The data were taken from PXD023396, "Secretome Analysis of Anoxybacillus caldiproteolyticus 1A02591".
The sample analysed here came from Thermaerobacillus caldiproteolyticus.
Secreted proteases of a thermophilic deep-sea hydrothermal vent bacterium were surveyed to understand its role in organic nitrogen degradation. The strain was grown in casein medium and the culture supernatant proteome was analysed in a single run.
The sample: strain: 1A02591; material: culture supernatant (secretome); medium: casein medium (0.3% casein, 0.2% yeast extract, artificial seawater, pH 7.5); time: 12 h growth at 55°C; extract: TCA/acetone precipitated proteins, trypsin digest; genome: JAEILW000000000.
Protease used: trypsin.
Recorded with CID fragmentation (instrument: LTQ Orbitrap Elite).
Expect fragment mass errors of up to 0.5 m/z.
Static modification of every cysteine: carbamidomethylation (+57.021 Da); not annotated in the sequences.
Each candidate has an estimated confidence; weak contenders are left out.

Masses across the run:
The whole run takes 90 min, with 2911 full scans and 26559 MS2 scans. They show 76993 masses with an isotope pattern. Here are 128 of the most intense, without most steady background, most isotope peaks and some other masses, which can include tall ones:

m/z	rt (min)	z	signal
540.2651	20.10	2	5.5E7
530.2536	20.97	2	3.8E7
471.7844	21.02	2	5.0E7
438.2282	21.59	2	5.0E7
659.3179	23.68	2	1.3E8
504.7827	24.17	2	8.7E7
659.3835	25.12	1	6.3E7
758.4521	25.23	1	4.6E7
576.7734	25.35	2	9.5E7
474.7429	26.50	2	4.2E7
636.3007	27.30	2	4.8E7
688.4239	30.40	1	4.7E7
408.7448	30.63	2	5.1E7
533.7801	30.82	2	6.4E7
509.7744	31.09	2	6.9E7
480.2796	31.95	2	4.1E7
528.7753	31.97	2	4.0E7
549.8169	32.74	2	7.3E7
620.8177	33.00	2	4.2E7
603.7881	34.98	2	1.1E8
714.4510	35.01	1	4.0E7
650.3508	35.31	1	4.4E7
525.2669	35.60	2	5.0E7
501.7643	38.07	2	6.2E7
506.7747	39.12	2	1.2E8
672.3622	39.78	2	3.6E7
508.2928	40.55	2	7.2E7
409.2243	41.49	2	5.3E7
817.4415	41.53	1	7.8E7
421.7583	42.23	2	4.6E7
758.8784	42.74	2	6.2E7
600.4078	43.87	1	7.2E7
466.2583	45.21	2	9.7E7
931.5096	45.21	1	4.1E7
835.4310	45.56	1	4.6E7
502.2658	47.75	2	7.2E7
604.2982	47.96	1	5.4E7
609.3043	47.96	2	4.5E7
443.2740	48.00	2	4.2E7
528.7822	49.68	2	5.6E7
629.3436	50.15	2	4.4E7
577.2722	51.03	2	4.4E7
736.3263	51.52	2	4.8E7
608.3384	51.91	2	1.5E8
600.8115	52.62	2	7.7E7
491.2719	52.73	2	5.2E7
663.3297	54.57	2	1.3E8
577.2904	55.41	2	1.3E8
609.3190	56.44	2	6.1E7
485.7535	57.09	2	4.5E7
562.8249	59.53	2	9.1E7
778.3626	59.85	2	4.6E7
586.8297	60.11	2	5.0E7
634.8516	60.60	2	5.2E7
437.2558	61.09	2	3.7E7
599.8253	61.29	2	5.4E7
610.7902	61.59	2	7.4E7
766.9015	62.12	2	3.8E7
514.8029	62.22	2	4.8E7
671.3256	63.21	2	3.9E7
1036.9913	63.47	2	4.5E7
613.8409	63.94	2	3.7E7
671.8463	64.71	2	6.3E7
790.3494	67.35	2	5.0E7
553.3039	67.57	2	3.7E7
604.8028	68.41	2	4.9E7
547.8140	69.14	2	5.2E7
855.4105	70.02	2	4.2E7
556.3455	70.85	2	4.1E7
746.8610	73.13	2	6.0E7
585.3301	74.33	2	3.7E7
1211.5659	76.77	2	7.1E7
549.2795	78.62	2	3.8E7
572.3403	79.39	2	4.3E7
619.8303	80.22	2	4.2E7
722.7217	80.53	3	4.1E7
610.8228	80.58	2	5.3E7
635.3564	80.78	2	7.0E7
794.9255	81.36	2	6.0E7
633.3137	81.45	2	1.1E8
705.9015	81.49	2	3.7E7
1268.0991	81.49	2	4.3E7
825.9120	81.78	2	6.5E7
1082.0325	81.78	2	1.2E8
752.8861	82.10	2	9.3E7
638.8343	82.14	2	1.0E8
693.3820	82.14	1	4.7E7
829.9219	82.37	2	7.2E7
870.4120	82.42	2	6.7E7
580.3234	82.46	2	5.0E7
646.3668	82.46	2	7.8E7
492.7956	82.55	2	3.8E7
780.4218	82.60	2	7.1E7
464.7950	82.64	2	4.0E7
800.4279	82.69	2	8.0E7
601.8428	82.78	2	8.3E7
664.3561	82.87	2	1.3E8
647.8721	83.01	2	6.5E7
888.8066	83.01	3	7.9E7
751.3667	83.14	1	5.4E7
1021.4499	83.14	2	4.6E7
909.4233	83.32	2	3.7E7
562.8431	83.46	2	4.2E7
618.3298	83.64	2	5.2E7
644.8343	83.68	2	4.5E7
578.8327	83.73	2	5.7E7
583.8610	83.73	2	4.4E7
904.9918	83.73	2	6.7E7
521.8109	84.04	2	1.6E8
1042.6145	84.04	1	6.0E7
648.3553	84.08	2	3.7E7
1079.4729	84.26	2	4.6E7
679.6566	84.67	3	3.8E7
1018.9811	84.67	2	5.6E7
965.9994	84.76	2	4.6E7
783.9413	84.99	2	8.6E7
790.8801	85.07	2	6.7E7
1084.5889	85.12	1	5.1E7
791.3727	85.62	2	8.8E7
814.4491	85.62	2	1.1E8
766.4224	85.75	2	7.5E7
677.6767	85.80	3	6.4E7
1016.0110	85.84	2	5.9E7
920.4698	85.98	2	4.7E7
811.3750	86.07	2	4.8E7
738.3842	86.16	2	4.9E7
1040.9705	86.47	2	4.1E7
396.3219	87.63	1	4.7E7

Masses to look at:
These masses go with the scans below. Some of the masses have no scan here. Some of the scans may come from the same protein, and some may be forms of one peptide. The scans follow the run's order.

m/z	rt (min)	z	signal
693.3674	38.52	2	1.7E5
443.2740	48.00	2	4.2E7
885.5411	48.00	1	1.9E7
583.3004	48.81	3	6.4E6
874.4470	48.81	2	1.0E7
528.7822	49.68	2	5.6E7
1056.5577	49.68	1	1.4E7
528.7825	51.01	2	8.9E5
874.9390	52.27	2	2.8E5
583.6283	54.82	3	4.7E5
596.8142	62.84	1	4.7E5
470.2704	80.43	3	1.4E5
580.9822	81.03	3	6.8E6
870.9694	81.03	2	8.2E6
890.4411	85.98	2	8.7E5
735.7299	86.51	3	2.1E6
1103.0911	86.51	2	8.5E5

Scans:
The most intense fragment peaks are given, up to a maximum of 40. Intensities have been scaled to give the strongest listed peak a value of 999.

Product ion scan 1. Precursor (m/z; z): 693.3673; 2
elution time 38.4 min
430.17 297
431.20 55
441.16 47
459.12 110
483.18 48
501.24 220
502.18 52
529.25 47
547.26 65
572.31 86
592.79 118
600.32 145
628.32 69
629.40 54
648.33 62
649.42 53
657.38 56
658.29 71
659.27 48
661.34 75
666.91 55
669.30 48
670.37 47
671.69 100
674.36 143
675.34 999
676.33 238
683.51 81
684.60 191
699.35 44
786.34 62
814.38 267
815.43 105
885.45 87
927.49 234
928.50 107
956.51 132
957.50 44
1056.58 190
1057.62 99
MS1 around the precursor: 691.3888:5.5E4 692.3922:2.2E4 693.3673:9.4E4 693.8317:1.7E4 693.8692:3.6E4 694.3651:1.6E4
Interpretation: SNKEIDVVAPGEK [99%]
Matched peaks: y4 (430.17) | b4-H2O (441.16) | b4 (459.12) | y5-H2O (483.18) | y5 (501.24) | y5 iso1 (502.18) | b5 (572.31) | y11++ (592.79) | y6 (600.32) | b6-H2O (669.30) | parent-H2O++ (684.60) | y7 (699.35) | b7 (786.34) | y8 (814.38) | y8 iso1 (815.43) | b8 (885.45) | y9 (927.49) | y9 iso1 (928.50) | b9 (956.51) | b9 iso1 (957.50) | y10 (1056.58) | y10 iso1 (1057.62)

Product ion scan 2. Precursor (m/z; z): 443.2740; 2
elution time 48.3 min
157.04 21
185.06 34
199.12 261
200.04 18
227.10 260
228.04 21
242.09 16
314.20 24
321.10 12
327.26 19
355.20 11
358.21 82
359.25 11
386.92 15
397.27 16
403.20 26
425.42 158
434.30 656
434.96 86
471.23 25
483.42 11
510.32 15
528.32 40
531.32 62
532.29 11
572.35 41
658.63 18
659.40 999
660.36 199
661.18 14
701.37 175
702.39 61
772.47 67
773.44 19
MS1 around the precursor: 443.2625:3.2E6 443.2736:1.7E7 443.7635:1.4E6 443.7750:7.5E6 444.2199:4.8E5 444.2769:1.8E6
Interpretation: ILSTIPGGK [99%]
Matched peaks: a2 (199.12) | b2 (227.10) | b3 (314.20) | y4 (358.21) | y4 iso1 (359.25) | b4-H2O (397.27) | parent-H2O++ (434.30) | y5 (471.23) | b5 (528.32) | y6 (572.35) | y7 (659.40) | y7 iso1 (660.36) | y8 (772.47) | y8 iso1 (773.44)

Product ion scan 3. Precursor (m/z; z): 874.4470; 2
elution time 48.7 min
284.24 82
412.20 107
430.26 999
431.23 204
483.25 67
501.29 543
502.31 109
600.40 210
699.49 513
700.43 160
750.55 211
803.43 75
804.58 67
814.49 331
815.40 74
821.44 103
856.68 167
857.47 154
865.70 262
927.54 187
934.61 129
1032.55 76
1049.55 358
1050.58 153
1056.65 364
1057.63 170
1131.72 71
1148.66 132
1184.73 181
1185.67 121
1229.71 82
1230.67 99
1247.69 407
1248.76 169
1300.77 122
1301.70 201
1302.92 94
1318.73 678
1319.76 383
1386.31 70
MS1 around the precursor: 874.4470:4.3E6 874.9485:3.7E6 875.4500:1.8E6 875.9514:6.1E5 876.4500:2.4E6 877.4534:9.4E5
Against scan 1, this peptide measures about 362.16 Da heavier. Recurring here: that scan's y4, y5, y6, y7, y8, y9 and y10. Moved by the same mass: scan 1's b4 to 821.44 (b7 here), b5 to 934.61 (b8 here), b7 to 1148.66 (b10 here), b8 to 1247.69 (b11 here), b9 to 1318.73 (b12 here).
Interpretation: FTNSNKEIDVVAPGEK [99%]
Matched peaks: y4-H2O (412.20) | y4 (430.26) | y4 iso1 (431.23) | y5-H2O (483.25) | y5 (501.29) | y5 iso1 (502.31) | y6 (600.40) | y7 (699.49) | y7 iso1 (700.43) | y14++ (750.55) | b7-H2O (803.43) | y8 (814.49) | y8 iso1 (815.40) | b7 (821.44) | parent-H2O++ (865.70) | y9 (927.54) | b8 (934.61) | b9-NH3 (1032.55) | b9 (1049.55) | b9 iso1 (1050.58) | y10 (1056.65) | y10 iso1 (1057.63) | b10-NH3 (1131.72) | b10 (1148.66) | y11 (1184.73) | y11 iso1 (1185.67) | b11-H2O (1229.71) | b11-NH3 (1230.67) | b11 (1247.69) | b11 iso1 (1248.76) | b12-H2O (1300.77) | b12-NH3 (1301.70) | b12 (1318.73) | b12 iso1 (1319.76)

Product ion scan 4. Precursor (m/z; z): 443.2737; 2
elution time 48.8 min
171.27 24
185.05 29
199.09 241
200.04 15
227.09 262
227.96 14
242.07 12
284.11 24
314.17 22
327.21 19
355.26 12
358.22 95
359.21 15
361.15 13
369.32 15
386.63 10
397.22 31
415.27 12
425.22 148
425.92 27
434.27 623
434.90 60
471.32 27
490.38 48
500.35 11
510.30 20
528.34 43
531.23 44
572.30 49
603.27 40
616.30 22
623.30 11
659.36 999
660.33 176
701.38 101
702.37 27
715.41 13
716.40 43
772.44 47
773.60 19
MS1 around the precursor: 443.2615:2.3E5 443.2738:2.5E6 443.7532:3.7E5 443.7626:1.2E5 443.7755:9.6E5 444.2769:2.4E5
Same precursor as scan 2. Recurring here: scan 2's b2, b3, b5, y4, y5, y6, y7 and y8.
Interpretation: ILSTIPGGK [99%]
Matched peaks: a2 (199.09) | b2 (227.09) | b3 (314.17) | y4 (358.22) | y4 iso1 (359.21) | b4-H2O (397.22) | b4 (415.27) | parent-H2O++ (434.27) | y5 (471.32) | b5 (528.34) | y6 (572.30) | y7 (659.36) | y7 iso1 (660.33) | y8 (772.44) | y8 iso1 (773.60)

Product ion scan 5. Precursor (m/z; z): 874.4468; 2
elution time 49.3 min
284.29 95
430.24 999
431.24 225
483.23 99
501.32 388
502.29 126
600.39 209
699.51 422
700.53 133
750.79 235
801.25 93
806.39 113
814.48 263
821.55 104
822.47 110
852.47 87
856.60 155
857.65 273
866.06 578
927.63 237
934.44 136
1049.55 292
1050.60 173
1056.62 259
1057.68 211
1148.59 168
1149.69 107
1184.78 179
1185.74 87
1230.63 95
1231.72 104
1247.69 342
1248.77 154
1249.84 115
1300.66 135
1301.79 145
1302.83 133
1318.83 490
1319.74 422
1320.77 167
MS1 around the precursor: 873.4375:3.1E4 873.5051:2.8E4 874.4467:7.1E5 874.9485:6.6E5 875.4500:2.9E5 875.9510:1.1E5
The same precursor as scan 3. The peaks in common include that scan's y4, y5, y6, y7, y8, y9, y10 and y11.
Interpretation: FTNSNKEIDVVAPGEK [99%]
Matched peaks: y4 (430.24) | y4 iso1 (431.24) | y5-H2O (483.23) | y5 (501.32) | y5 iso1 (502.29) | y6 (600.39) | y7 (699.51) | y7 iso1 (700.53) | y8 (814.48) | b7 (821.55) | y9 (927.63) | b8 (934.44) | b9 (1049.55) | b9 iso1 (1050.60) | y10 (1056.62) | y10 iso1 (1057.68) | b10 (1148.59) | b10 iso1 (1149.69) | y11 (1184.78) | y11 iso1 (1185.74) | b11-NH3 (1230.63) | b11 (1247.69) | b11 iso1 (1248.77) | b12-H2O (1300.66) | b12-NH3 (1301.79) | b12-NH3 iso1 (1302.83) | b12 (1318.83) | b12 iso1 (1319.74)

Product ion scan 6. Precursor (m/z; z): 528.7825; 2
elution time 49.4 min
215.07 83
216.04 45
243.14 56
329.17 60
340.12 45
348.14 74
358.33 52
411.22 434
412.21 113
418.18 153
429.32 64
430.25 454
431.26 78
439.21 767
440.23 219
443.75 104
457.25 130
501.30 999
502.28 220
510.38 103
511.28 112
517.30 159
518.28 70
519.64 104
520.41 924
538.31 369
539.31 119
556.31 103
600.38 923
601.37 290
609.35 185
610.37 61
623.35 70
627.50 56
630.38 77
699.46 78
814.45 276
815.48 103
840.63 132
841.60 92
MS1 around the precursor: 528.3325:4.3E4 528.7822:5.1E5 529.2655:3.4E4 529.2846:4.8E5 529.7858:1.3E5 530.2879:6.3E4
Relative to scan 1, this peptide measures about 329.17 Da lighter. Recurring here: that scan's y4, y5, y6, y7 and y8. Moved by the same mass: that scan's b5 to 243.14 (b2 here), b7 to 457.25 (b4 here), b8 to 556.31 (b5 here), b9 to 627.50 (b6 here).
Interpretation: EIDVVAPGEK [99%]
Matched peaks: a2 (215.07) | b2 (243.14) | b3-H2O (340.12) | b3 (358.33) | a4 (429.32) | y4 (430.25) | y4 iso1 (431.26) | b4-H2O (439.21) | b4-H2O iso1 (440.23) | b4 (457.25) | y5 (501.30) | y5 iso1 (502.28) | parent-H2O++ (519.64) | b5-H2O (538.31) | b5-H2O iso1 (539.31) | b5 (556.31) | y6 (600.38) | y6 iso1 (601.37) | b6-H2O (609.35) | b6 (627.50) | y7 (699.46) | y8 (814.45) | y8 iso1 (815.48)

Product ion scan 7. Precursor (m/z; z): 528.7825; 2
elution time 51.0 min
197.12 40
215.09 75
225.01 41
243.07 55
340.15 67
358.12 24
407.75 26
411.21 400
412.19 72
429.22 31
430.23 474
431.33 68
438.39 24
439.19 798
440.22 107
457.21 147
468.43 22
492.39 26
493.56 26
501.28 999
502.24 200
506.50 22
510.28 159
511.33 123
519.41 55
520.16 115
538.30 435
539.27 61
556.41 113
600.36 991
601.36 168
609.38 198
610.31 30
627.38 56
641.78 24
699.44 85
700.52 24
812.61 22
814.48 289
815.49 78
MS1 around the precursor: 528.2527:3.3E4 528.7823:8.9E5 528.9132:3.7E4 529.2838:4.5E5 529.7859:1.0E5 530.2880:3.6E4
The same precursor as scan 6, but 2 min later. Shared peaks include that scan's b4, b5, b6, y4, y5, y6, y7 and y8.
Interpretation: EIDVVAPGEK [99%]
Matched peaks: a2 (215.09) | b2 (243.07) | b3-H2O (340.15) | b3 (358.12) | y8++ (407.75) | a4 (429.22) | y4 (430.23) | y4 iso1 (431.33) | b4-H2O (439.19) | b4-H2O iso1 (440.22) | b4 (457.21) | y5 (501.28) | y5 iso1 (502.24) | b5-H2O (538.30) | b5-H2O iso1 (539.27) | b5 (556.41) | y6 (600.36) | y6 iso1 (601.36) | b6-H2O (609.38) | b6-H2O iso1 (610.31) | b6 (627.38) | y7 (699.44) | y7 iso1 (700.52) | y8 (814.48) | y8 iso1 (815.49)

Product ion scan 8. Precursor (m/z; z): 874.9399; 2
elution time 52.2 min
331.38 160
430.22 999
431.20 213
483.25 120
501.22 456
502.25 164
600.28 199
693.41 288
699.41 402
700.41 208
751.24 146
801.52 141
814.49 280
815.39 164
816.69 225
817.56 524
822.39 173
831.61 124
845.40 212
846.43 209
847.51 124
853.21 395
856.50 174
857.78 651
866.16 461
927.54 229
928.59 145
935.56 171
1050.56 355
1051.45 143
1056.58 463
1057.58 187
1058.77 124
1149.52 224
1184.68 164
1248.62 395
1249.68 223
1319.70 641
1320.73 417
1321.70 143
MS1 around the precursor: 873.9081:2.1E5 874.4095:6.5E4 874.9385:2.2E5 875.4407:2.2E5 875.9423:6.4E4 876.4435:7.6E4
Interpretation: FTNSN(deam)KEIDVVAPGEK [50%]; else FTN(deam)SNKEIDVVAPGEK [50%]
These differ only in where the modification sits.
Matched peaks (first sequence): y4 (430.22) | y4 iso1 (431.20) | y5-H2O (483.25) | y5 (501.22) | y5 iso1 (502.25) | y6 (600.28) | b6 (693.41) | y7 (699.41) | y7 iso1 (700.41) | y14++ (751.24) | y15++ (801.52) | y8 (814.49) | y8 iso1 (815.39) | b7 (822.39) | parent-H2O++ (866.16) | y9 (927.54) | y9 iso1 (928.59) | b8 (935.56) | b9 (1050.56) | b9 iso1 (1051.45) | y10 (1056.58) | y10 iso1 (1057.58) | b10 (1149.52) | y11 (1184.68) | b11 (1248.62) | b11 iso1 (1249.68) | b12 (1319.70) | b12 iso1 (1320.73)

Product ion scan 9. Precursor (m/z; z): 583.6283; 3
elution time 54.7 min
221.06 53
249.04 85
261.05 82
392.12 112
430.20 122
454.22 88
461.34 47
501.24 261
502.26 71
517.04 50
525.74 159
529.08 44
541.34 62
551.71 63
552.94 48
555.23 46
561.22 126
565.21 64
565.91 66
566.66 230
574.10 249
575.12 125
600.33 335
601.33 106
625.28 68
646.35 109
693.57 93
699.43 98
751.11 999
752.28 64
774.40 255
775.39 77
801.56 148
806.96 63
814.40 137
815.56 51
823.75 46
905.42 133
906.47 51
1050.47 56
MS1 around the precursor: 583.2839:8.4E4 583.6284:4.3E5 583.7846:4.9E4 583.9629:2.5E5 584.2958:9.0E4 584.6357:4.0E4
Against scan 3, the neutral mass is about 0.98 Da heavier. The peaks in common include that scan's y4, y5, y6, y7 and y8.
Interpretation: FTNSN(deam)KEIDVVAPGEK [50%]; else FTN(deam)SNKEIDVVAPGEK [45%]
These differ only in where the modification sits.
Matched peaks (first sequence): a2 (221.06) | b2 (249.04) | y4 (430.20) | y5 (501.24) | y5 iso1 (502.26) | b9++ (525.74) | b5 (565.21) | y6 (600.33) | y6 iso1 (601.33) | b11++ (625.28) | y7 (699.43) | y14++ (751.11) | y15++ (801.56) | y8 (814.40) | y8 iso1 (815.56) | b9 (1050.47)

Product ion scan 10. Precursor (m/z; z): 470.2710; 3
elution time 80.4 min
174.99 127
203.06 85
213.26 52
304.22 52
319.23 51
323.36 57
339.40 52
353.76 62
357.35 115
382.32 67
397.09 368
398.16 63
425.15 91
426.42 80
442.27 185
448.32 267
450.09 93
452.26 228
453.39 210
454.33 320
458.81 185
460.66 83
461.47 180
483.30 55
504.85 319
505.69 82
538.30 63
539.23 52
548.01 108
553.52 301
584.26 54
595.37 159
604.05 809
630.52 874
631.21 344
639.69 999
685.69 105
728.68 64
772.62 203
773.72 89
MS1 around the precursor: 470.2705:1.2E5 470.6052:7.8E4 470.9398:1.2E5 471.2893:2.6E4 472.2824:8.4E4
Interpretation: MATPHVSGALALIK [99%]
Matched peaks: b2 (203.06) | b3 (304.22) | b6++ (319.23) | b7-H2O++ (353.76) | b8-H2O++ (382.32) | y4-H2O (426.42) | b10++ (483.30) | y10++ (504.85) | b5 (538.30) | y11++ (553.52) | y12++ (604.05) | y13++ (639.69) | y7 (685.69) | y8 (772.62) | y8 iso1 (773.72)

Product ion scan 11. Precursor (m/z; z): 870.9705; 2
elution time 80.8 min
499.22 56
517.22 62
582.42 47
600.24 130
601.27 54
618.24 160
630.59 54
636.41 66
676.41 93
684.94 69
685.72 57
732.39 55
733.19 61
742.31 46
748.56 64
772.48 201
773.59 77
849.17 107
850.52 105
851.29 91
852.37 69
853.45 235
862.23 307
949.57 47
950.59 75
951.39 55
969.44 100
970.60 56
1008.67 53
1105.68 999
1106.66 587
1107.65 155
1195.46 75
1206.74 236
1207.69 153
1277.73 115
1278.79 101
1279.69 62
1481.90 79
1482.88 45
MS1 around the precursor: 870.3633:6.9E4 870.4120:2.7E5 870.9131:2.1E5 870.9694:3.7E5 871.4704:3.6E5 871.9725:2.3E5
Interpretation: SGTSMATPHVSGALALIK [99%]
Matched peaks: b6-H2O (517.22) | b7-H2O (618.24) | b7 (636.41) | b15++ (684.94) | b8 (733.19) | y15++ (748.56) | y8 (772.48) | y8 iso1 (773.59) | parent-H2O++ (862.23) | b10 (969.44) | b10 iso1 (970.60) | y10 (1008.67) | y11 (1105.68) | y11 iso1 (1106.66) | y12 (1206.74) | y12 iso1 (1207.69) | y13 (1277.73) | y13 iso1 (1278.79) | b16 (1481.90) | b16 iso1 (1482.88)

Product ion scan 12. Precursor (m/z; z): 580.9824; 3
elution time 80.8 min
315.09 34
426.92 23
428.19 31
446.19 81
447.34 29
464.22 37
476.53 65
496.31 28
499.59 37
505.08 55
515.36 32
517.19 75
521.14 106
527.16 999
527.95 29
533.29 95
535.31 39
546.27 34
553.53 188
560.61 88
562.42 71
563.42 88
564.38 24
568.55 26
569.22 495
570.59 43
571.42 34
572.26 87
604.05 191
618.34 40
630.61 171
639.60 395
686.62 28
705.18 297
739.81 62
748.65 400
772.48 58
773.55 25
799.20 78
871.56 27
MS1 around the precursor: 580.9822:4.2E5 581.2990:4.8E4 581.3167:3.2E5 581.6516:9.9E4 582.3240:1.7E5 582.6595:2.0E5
Relative to scan 10, this peptide measures about 332.13 Da heavier. Recurring here: that scan's y8, y10++, y11++, y12++ and y13++. Moved by the same mass: scan 10's b2 to 535.31 (b6 here).
Interpretation: SGTSMATPHVSGALALIK [99%]
Matched peaks: b5-H2O (446.19) | b5-H2O iso1 (447.34) | b5 (464.22) | y10++ (505.08) | b6-H2O (517.19) | y16-H2O+++ (527.16) | y16+++ (533.29) | b6 (535.31) | y11++ (553.53) | y12++ (604.05) | b7-H2O (618.34) | y13-H2O++ (630.61) | y13++ (639.60) | y14++ (705.18) | y15++ (748.65) | y8 (772.48) | y8 iso1 (773.55) | y16++ (799.20) | y9 (871.56)

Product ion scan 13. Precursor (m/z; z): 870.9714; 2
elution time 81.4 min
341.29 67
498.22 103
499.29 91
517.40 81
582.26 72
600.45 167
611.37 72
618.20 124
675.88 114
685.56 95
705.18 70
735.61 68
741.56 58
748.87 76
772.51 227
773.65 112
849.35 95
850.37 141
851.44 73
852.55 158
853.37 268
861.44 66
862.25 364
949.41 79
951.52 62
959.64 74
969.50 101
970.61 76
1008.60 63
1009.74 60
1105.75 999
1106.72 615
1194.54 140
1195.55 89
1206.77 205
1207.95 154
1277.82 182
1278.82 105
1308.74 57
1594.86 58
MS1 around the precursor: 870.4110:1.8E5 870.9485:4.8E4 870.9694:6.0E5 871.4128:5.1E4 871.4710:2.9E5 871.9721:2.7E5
The same precursor as scan 11. The peaks in common include scan 11's b10, y8, y10, y11, y12 and y13.
Interpretation: SGTSMATPHVSGALALIK [99%]
Matched peaks: b6-H2O (517.40) | y6-NH3 (611.37) | b7-H2O (618.20) | b15-H2O++ (675.88) | y7 (685.56) | b16++ (741.56) | y8 (772.51) | y8 iso1 (773.65) | b9-H2O (852.55) | b9-NH3 (853.37) | parent-H2O++ (862.25) | b10-H2O (951.52) | b10 (969.50) | b10 iso1 (970.61) | y10 (1008.60) | y11 (1105.75) | y11 iso1 (1106.72) | y12 (1206.77) | y12 iso1 (1207.95) | y13 (1277.82) | y13 iso1 (1278.82) | b17 (1594.86)

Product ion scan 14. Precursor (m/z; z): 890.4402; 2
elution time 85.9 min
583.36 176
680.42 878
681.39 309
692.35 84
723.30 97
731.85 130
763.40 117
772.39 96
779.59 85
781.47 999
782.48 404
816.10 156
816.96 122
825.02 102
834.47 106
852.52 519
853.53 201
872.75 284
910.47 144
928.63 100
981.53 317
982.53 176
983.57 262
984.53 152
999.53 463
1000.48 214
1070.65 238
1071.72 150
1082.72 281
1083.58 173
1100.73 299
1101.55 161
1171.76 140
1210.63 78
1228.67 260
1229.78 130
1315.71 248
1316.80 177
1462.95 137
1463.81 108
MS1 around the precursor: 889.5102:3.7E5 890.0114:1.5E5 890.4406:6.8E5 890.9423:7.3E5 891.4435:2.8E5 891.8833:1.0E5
Interpretation: FAVFSGTSMATPHVSGAL [99%]
Matched peaks: y6 (583.36) | y7 (680.42) | y7 iso1 (681.39) | b7-H2O (692.35) | y15++ (731.85) | y8-H2O (763.40) | y8 (781.47) | y8 iso1 (782.48) | b17++ (825.02) | y9-H2O (834.47) | y9 (852.52) | y9 iso1 (853.53) | b9-H2O (910.47) | b9 (928.63) | b10-H2O (981.53) | b10-H2O iso1 (982.53) | y10 (983.57) | y10 iso1 (984.53) | b10 (999.53) | b10 iso1 (1000.48) | y11 (1070.65) | y11 iso1 (1071.72) | y12 (1171.76) | y13-H2O (1210.63) | y13 (1228.67) | y13 iso1 (1229.78) | y14 (1315.71) | y14 iso1 (1316.80)

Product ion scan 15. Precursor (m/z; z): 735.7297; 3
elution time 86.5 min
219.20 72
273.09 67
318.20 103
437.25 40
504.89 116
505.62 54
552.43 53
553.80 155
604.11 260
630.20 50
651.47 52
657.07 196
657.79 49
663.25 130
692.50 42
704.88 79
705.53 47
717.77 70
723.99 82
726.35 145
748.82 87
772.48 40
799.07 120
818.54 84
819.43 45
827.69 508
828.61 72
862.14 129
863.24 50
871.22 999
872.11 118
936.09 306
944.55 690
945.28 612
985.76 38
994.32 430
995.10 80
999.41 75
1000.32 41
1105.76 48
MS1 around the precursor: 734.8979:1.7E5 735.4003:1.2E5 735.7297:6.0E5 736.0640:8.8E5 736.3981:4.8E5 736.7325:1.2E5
Relative to scan 14, the neutral mass is about 425.30 Da heavier. Shared peaks include that scan's b10. Moved by the same mass, divided by the ion's charge: that scan's y7 to 1105.76 (y11 here), y15++ to 944.55 (y19++ here).
Interpretation: FAVFSGTSMATPHVSGALALIK [99%]
Matched peaks: b2 (219.20) | b3 (318.20) | a4 (437.25) | y10++ (504.89) | b5 (552.43) | y11++ (553.80) | y12++ (604.11) | y20+++ (663.25) | y14++ (704.88) | y15++ (748.82) | y8 (772.48) | y16++ (799.07) | y17-H2O++ (818.54) | y17++ (827.69) | y18-H2O++ (862.14) | y18++ (871.22) | y19++ (944.55) | y20++ (994.32) | b10 (999.41) | b10 iso1 (1000.32) | y11 (1105.76)

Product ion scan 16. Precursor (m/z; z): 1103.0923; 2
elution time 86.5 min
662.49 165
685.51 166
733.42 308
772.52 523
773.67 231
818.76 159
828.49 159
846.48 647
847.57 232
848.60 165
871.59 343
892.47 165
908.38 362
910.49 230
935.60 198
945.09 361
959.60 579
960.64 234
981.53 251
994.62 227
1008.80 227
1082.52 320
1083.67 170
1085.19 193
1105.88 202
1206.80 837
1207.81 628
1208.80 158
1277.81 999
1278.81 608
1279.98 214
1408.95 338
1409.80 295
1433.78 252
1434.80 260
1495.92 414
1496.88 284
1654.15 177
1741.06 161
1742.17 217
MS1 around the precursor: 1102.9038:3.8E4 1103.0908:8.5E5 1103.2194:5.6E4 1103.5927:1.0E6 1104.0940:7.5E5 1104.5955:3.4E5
Relative to scan 14, the neutral mass is about 425.30 Da heavier. Shifted by that mass: that scan's y6 to 1008.80 (y10 here), y7 to 1105.88 (y11 here), y8 to 1206.80 (y12 here), y9 to 1277.81 (y13 here), y10 to 1408.95 (y14 here).
Interpretation: FAVFSGTSMATPHVSGALALIK [99%]
Matched peaks: y7 (685.51) | y8 (772.52) | y8 iso1 (773.67) | y17-H2O++ (818.76) | y9 (871.59) | b9-H2O (910.49) | y19-H2O++ (935.60) | b10-H2O (981.53) | y10 (1008.80) | b11-H2O (1082.52) | b11-H2O iso1 (1083.67) | y11 (1105.88) | y12 (1206.80) | y12 iso1 (1207.81) | y13 (1277.81) | y13 iso1 (1278.81) | y14 (1408.95) | y14 iso1 (1409.80) | b14 (1433.78) | b14 iso1 (1434.80) | y15 (1495.92) | y15 iso1 (1496.88) | y17 (1654.15) | y18 (1741.06)

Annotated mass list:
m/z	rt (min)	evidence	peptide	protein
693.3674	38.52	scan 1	SNKEIDVVAPGEK	Major intracellular serine protease (A0A7V9Z9R1)
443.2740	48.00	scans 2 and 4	ILSTIPGGK	Major intracellular serine protease (A0A7V9Z9R1)
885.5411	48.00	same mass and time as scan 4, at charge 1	ILSTIPGGK	Major intracellular serine protease (A0A7V9Z9R1)
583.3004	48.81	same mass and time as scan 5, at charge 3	FTNSNKEIDVVAPGEK	Major intracellular serine protease (A0A7V9Z9R1)
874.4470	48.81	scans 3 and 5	FTNSNKEIDVVAPGEK	Major intracellular serine protease (A0A7V9Z9R1)
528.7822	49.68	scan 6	EIDVVAPGEK	Major intracellular serine protease (A0A7V9Z9R1)
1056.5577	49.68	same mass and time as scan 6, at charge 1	EIDVVAPGEK	Major intracellular serine protease (A0A7V9Z9R1)
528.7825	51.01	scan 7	EIDVVAPGEK	Major intracellular serine protease (A0A7V9Z9R1)
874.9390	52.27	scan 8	FTNSN(deam)KEIDVVAPGEK (site uncertain)	Major intracellular serine protease (A0A7V9Z9R1)
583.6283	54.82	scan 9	FTNSN(deam)KEIDVVAPGEK (site uncertain)	Major intracellular serine protease (A0A7V9Z9R1)
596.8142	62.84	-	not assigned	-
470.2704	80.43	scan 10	MATPHVSGALALIK	Major intracellular serine protease (A0A7V9Z9R1)
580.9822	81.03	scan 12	SGTSMATPHVSGALALIK	Major intracellular serine protease (A0A7V9Z9R1)
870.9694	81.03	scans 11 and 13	SGTSMATPHVSGALALIK	Major intracellular serine protease (A0A7V9Z9R1)
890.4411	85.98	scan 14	FAVFSGTSMATPHVSGAL	Major intracellular serine protease (A0A7V9Z9R1)
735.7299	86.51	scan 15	FAVFSGTSMATPHVSGALALIK	Major intracellular serine protease (A0A7V9Z9R1)
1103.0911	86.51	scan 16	FAVFSGTSMATPHVSGALALIK	Major intracellular serine protease (A0A7V9Z9R1)

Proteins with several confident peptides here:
- Scans 1, 2, 3, 4, 5, 6, 7, 8, 9, 10, 11, 12, 13, 14, 15 and 16: 8 peptides of Major intracellular serine protease (HNR31_003402, A0A7V9Z9R1, Thermaerobacillus caldiproteolyticus). These scans cover residues 219-265 of its 324 residues.